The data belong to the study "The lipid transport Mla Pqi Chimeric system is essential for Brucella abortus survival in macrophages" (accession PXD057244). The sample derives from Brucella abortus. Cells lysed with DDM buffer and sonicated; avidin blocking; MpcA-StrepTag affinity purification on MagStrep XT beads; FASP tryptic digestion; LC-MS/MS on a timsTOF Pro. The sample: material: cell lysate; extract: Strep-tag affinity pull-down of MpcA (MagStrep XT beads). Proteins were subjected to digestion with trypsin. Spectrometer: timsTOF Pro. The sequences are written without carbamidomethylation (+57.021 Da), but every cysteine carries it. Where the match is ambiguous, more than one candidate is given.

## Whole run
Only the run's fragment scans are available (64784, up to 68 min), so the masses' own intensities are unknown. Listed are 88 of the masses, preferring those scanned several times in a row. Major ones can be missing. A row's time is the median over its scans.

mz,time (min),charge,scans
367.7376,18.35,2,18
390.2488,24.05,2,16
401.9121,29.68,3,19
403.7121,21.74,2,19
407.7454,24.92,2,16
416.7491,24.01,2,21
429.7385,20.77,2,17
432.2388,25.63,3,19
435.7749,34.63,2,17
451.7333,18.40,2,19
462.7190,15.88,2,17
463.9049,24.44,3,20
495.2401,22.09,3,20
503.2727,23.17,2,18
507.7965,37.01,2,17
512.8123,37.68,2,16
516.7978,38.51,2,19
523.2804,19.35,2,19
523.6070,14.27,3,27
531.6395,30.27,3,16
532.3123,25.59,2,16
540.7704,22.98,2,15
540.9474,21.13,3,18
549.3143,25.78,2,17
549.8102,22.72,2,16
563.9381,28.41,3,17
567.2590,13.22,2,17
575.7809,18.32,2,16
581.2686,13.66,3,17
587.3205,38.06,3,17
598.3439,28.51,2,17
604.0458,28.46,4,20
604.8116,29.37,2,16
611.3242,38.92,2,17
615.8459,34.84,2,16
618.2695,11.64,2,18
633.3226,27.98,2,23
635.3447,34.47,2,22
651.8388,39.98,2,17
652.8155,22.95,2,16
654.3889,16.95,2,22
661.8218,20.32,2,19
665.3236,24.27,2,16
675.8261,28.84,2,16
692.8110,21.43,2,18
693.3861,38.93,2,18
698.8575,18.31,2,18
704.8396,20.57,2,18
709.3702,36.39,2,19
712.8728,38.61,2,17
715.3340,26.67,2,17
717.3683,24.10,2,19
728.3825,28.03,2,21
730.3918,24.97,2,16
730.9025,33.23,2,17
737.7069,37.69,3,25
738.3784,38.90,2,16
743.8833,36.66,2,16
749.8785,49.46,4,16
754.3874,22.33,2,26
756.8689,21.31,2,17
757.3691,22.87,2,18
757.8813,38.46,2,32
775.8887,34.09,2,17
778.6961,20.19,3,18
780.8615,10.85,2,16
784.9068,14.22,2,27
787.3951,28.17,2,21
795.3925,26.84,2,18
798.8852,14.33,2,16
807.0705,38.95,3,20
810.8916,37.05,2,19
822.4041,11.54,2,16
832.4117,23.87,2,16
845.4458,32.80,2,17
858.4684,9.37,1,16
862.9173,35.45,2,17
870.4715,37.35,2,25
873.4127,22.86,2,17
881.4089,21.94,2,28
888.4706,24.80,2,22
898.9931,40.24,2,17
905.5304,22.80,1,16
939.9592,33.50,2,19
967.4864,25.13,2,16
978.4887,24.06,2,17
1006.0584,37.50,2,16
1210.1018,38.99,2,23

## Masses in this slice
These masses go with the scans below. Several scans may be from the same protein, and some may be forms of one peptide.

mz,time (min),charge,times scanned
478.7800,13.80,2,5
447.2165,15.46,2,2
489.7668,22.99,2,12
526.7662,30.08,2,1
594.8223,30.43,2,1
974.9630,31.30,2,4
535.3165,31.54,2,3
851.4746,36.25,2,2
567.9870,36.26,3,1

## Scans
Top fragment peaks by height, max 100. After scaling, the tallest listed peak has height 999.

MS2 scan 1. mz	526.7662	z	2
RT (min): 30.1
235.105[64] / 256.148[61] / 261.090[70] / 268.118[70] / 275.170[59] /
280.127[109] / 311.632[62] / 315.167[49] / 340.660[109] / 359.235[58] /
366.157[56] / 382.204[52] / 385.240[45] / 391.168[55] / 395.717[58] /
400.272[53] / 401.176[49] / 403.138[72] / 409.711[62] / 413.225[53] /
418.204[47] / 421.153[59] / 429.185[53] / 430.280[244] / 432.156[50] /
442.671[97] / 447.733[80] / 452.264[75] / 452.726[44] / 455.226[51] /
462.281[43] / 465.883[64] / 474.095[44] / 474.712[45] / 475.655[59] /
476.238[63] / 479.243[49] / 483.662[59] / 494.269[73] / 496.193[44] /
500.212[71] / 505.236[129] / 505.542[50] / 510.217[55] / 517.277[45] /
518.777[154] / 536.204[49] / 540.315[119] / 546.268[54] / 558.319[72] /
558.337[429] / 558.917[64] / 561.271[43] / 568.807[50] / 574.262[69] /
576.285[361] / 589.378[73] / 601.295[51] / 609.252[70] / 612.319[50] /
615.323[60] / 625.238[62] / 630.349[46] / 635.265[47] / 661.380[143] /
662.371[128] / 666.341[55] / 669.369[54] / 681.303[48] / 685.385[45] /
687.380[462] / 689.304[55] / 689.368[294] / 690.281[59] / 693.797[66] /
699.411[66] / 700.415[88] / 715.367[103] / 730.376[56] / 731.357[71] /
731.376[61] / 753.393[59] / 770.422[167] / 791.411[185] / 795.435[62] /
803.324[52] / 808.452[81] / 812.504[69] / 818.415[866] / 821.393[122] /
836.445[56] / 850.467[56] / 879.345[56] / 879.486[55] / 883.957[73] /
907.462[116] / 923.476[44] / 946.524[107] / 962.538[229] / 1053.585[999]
Sequence: SFMEQALAR
Match confidence: 0.99
Alternative assignments: -
Fragment matches: 235.105: b2, 359.235: y3, 409.711: y7^2, 430.280: y4, 558.337: y5, 669.369: y6-H2O, 687.380: y6, 818.415: y7

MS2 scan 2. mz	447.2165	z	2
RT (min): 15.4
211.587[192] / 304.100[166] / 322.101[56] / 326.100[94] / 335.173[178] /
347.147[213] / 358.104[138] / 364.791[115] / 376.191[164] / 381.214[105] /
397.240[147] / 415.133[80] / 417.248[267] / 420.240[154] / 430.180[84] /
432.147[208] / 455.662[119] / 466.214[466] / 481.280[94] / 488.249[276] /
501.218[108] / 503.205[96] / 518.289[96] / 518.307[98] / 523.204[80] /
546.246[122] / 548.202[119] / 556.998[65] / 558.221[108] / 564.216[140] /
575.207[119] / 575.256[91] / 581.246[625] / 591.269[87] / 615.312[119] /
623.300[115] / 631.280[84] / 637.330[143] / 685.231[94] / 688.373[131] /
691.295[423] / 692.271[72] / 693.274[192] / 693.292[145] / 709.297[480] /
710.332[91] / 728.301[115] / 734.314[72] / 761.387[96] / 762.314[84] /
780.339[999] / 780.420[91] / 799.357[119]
Sequence: LAQDMGMK
Match confidence: 0.99
Alternative assignments: -
Fragment matches: 335.173: y3, 466.214: y4, 564.216: y5-NH3, 581.246: y5, 691.295: y6-H2O, 692.271: y6-NH3, 709.297: y6, 762.314: y7-H2O, 780.339: y7

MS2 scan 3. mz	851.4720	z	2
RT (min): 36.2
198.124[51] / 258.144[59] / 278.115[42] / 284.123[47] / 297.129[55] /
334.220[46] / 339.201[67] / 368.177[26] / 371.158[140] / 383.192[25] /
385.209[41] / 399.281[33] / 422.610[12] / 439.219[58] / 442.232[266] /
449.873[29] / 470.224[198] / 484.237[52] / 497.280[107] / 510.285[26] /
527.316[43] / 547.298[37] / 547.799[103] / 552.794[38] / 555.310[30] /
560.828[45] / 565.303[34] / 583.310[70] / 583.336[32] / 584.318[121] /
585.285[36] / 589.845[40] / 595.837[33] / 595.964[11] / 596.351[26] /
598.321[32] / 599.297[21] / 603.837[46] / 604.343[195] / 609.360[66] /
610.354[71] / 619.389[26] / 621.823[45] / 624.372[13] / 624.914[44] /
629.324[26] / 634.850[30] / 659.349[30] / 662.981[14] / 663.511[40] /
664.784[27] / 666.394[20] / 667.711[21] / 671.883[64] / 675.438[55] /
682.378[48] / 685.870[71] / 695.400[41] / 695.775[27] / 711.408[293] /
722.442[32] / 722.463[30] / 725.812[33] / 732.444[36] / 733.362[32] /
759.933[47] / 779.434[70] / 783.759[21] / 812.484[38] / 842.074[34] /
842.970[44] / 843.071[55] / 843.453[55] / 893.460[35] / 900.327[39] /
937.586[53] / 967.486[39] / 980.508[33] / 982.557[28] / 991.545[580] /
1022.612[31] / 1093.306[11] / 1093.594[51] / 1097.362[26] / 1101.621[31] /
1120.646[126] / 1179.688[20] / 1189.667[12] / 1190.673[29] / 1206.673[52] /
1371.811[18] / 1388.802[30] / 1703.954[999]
Sequence: SPEGVLKPGDIIYVSK
Match confidence: 0.99
Alternative assignments: -
Fragment matches: 284.123: PEG internal, 371.158: b4, 383.192: PEGV internal, 442.232: a5, 470.224: b5, 547.298: b11^2, 555.310: a6, 565.303: b6-H2O, 583.310: b6, 603.837: b12^2, 609.360: y5, 624.372: PEGVLK internal, 666.394: y12^2, 711.408: b7, 722.442: y6, 842.970: prec-NH3^2, 980.508: b10, 991.545: y9, 1093.594: b11, 1101.621: y10-H2O, 1189.667: b12-NH3, 1206.673: b12, 1371.811: y13-NH3, 1388.802: y13

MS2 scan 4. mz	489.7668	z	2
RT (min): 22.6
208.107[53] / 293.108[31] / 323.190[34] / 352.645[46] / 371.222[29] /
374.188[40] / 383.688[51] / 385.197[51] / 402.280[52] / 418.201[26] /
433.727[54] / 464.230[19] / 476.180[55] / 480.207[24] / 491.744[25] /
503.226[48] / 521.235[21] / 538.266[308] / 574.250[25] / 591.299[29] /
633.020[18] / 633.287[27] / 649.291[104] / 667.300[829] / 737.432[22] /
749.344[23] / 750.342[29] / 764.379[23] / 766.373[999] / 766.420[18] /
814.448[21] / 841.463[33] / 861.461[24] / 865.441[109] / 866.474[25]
Sequence: LVVEYAER
Match confidence: 0.99
Alternative assignments: -
Fragment matches: 383.688: y6^2, 521.235: y4-NH3, 538.266: y4, 649.291: y5-H2O, 667.300: y5, 749.344: y6-NH3, 766.373: y6, 865.441: y7

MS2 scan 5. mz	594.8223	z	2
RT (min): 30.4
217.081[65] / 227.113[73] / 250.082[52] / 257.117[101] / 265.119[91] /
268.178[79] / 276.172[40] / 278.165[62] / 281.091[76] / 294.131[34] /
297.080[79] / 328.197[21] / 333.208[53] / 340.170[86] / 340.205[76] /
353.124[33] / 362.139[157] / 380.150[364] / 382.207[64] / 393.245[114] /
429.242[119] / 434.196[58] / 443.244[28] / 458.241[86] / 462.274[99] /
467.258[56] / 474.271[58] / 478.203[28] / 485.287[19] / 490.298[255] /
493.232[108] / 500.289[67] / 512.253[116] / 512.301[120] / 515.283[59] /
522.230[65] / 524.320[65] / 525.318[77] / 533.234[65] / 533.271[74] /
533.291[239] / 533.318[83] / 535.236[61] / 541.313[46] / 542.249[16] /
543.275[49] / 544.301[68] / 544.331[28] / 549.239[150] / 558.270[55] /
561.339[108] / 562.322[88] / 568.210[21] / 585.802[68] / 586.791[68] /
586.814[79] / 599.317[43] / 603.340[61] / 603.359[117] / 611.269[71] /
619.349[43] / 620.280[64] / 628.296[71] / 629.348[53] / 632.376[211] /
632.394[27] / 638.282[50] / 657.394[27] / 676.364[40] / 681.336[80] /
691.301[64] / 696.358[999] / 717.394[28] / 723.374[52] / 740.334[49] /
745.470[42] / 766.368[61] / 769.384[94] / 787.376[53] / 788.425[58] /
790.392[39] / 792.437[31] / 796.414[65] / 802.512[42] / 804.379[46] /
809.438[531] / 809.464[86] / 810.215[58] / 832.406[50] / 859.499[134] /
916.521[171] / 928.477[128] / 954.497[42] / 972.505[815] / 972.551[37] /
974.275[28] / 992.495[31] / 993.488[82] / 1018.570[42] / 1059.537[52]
Sequence: GNTGGGLAAPVFK
Match confidence: 0.90
Alternative assignments: -
Fragment matches: 276.172: y2-H2O, 393.245: y3, 490.298: y4, 500.289: y11-H2O^2, 544.301: y5-NH3, 561.339: y5, 611.269: b8-NH3, 628.296: b8, 632.376: y6, 681.336: b9-H2O, 745.470: y7, 859.499: y9, 916.521: y10

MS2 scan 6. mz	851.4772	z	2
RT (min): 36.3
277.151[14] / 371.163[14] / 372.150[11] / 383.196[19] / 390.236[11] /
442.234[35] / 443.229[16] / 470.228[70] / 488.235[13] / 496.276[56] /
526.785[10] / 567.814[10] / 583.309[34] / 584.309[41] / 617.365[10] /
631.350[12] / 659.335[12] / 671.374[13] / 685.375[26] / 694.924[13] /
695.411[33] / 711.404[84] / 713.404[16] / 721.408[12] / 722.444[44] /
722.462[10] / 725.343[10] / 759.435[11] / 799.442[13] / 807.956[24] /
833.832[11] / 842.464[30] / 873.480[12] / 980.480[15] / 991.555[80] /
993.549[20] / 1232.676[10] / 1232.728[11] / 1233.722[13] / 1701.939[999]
Same precursor as scan 3 and at about the same time. Shared peaks include that scan's b4, b5, b6, b7, y6 and y9.
Sequence: SPEGVLKPGDIIYVSK
Match confidence: 0.99
Alternative assignments: -
Fragment matches: 371.163: b4, 383.196: PEGV internal, 442.234: a5, 470.228: b5, 496.276: y4, 583.309: b6, 685.375: b13^2, 694.924: y13^2, 711.404: b7, 722.444: y6, 759.435: y14^2, 799.442: y15-NH3^2, 807.956: y15^2, 842.464: prec-H2O^2, 991.555: y9, 1232.728: y11, 1233.722: y11+i, 1701.939: prec

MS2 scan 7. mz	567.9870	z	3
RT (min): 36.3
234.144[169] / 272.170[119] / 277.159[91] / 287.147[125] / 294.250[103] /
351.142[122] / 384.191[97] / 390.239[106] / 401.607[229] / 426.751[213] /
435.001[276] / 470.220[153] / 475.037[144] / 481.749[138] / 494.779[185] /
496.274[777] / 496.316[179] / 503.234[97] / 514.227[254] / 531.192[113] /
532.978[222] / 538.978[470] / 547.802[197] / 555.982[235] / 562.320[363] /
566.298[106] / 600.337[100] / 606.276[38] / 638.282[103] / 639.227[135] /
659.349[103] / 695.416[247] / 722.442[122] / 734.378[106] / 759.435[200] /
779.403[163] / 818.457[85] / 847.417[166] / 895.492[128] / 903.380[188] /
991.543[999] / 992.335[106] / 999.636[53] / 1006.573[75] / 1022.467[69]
The same neutral mass as scan 6, at another charge and at about the same time. Recurring here: that scan's b5, y4, y6, y9 and y14^2.
Sequence: SPEGVLKPGDIIYVSK
Match confidence: 0.90
Alternative assignments: -
Fragment matches: 234.144: y2, 390.239: IIY internal, 470.220: b5, 481.749: b10-H2O^2, 496.274: y4, 722.442: y6, 759.435: y14^2, 991.543: y9

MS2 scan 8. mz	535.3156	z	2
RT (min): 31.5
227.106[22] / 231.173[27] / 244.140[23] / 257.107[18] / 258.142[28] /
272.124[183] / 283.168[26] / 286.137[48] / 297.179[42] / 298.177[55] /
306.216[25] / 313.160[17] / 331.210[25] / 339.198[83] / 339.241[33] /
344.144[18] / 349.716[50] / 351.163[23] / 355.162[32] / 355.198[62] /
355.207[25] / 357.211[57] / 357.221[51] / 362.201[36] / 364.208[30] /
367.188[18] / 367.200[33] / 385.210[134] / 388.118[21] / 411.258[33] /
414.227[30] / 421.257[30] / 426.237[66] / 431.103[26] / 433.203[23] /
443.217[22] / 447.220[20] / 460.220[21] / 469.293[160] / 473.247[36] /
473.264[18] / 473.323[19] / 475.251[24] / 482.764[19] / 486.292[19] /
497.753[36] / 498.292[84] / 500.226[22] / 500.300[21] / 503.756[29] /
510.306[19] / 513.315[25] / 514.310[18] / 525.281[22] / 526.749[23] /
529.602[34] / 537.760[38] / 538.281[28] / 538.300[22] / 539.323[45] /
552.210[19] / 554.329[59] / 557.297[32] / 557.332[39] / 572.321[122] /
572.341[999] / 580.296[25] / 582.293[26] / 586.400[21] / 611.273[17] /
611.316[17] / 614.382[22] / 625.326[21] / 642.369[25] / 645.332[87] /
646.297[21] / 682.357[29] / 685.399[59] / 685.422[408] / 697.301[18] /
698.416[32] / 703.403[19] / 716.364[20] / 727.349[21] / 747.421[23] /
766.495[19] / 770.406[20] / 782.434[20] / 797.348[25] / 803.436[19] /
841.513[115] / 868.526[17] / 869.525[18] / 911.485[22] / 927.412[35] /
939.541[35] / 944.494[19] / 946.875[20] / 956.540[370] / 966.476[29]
Sequence: no reliable match

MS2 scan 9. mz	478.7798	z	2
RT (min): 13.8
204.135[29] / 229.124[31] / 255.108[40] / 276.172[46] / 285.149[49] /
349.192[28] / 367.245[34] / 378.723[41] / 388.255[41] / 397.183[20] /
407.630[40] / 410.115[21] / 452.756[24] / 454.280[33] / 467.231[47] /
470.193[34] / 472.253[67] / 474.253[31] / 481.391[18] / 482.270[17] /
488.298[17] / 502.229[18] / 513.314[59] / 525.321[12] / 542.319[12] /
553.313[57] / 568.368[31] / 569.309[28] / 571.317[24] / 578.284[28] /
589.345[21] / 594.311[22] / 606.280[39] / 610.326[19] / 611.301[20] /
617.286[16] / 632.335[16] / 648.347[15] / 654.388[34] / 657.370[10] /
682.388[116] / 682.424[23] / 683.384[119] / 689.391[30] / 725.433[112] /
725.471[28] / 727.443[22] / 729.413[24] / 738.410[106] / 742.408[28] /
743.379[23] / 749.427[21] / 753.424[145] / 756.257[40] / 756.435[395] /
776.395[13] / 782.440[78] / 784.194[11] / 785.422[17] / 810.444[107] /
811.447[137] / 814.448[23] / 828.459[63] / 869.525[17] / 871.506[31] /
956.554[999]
Sequence: SLDRPLAGK
Match confidence: 0.99
Alternative assignments: -
Fragment matches: 204.135: y2, 367.245: RPL internal, 378.723: y7^2, 388.255: y4, 472.253: b4, 482.270: LDRP internal, 569.309: b5, 682.388: b6, 725.433: a7, 753.424: b7, 756.435: y7, 810.444: b8, 869.525: y8, 956.554: prec

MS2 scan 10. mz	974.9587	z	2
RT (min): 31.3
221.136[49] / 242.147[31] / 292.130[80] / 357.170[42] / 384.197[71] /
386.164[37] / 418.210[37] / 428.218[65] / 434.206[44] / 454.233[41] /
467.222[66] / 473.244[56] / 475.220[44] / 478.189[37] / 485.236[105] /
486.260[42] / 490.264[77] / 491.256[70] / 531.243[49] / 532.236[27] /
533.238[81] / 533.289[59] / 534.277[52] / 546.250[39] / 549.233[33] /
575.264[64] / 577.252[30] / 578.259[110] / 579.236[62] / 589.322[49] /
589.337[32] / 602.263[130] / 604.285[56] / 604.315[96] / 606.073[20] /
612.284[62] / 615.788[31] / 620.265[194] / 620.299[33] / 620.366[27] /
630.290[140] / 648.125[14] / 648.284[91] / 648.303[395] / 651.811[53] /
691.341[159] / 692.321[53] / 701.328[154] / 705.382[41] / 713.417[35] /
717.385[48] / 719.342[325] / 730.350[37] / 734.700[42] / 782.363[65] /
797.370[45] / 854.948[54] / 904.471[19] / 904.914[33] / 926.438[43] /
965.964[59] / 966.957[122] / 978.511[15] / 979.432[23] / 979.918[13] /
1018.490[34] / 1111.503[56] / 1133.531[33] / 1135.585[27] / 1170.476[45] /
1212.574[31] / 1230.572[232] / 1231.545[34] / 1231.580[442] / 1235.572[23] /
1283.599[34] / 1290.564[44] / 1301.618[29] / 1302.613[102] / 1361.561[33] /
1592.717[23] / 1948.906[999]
Sequence: none found
Part of the spectrum fits: AAVDAGYAPNDWQVGQTGK [z=2] - 485.236: b6, 490.264: y5, 648.303: b7, 717.385: y7, 1018.490: y9, 1231.545: b12

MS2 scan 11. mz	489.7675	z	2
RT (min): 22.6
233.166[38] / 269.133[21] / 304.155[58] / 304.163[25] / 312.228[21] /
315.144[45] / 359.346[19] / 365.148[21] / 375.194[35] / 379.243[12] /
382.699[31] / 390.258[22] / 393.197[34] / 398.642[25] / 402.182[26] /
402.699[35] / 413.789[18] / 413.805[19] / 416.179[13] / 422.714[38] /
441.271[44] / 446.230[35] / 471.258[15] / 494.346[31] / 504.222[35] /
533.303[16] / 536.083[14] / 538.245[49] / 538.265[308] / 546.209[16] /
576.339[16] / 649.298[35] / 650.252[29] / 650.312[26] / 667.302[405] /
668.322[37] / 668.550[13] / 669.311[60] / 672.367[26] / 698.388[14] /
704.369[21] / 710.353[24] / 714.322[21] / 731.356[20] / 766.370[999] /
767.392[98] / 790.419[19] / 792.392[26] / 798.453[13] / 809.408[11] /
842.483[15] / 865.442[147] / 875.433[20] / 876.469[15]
The same precursor as scan 4 and at about the same time. Shared peaks include scan 4's y4, y5, y6 and y7.
Sequence: LVVEYAER
Match confidence: 0.99
Alternative assignments: -
Fragment matches: 304.163: y2, 312.228: b3, 375.194: y3, 441.271: b4, 538.265: y4, 649.298: y5-H2O, 667.302: y5, 766.370: y6, 865.442: y7

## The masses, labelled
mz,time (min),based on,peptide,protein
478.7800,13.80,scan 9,SLDRPLAGK,Penicillin-binding protein 1A (Q57DJ4)
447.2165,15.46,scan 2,LAQDMGMK,Penicillin-binding protein 1A (Q57DJ4)
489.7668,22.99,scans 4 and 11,LVVEYAER,Penicillin-binding protein 1A (Q57DJ4)
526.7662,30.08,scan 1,SFMEQALAR,Penicillin-binding protein 1A (Q57DJ4)
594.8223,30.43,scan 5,GNTGGGLAAPVFK,Penicillin-binding protein 1A (Q57DJ4)
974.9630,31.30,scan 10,no label,-
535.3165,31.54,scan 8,no label,-
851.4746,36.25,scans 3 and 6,SPEGVLKPGDIIYVSK,Penicillin-binding protein 1A (Q57DJ4)
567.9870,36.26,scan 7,SPEGVLKPGDIIYVSK,Penicillin-binding protein 1A (Q57DJ4)

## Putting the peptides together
- Scans 1, 2, 3, 4, 5, 6, 7, 9 and 11: 6 peptides of Penicillin-binding protein 1A (BruAb1_0926, Q57DJ4). These scans cover residues 410-425, 546-561, 674-682 and 718-739 of its 819 residues.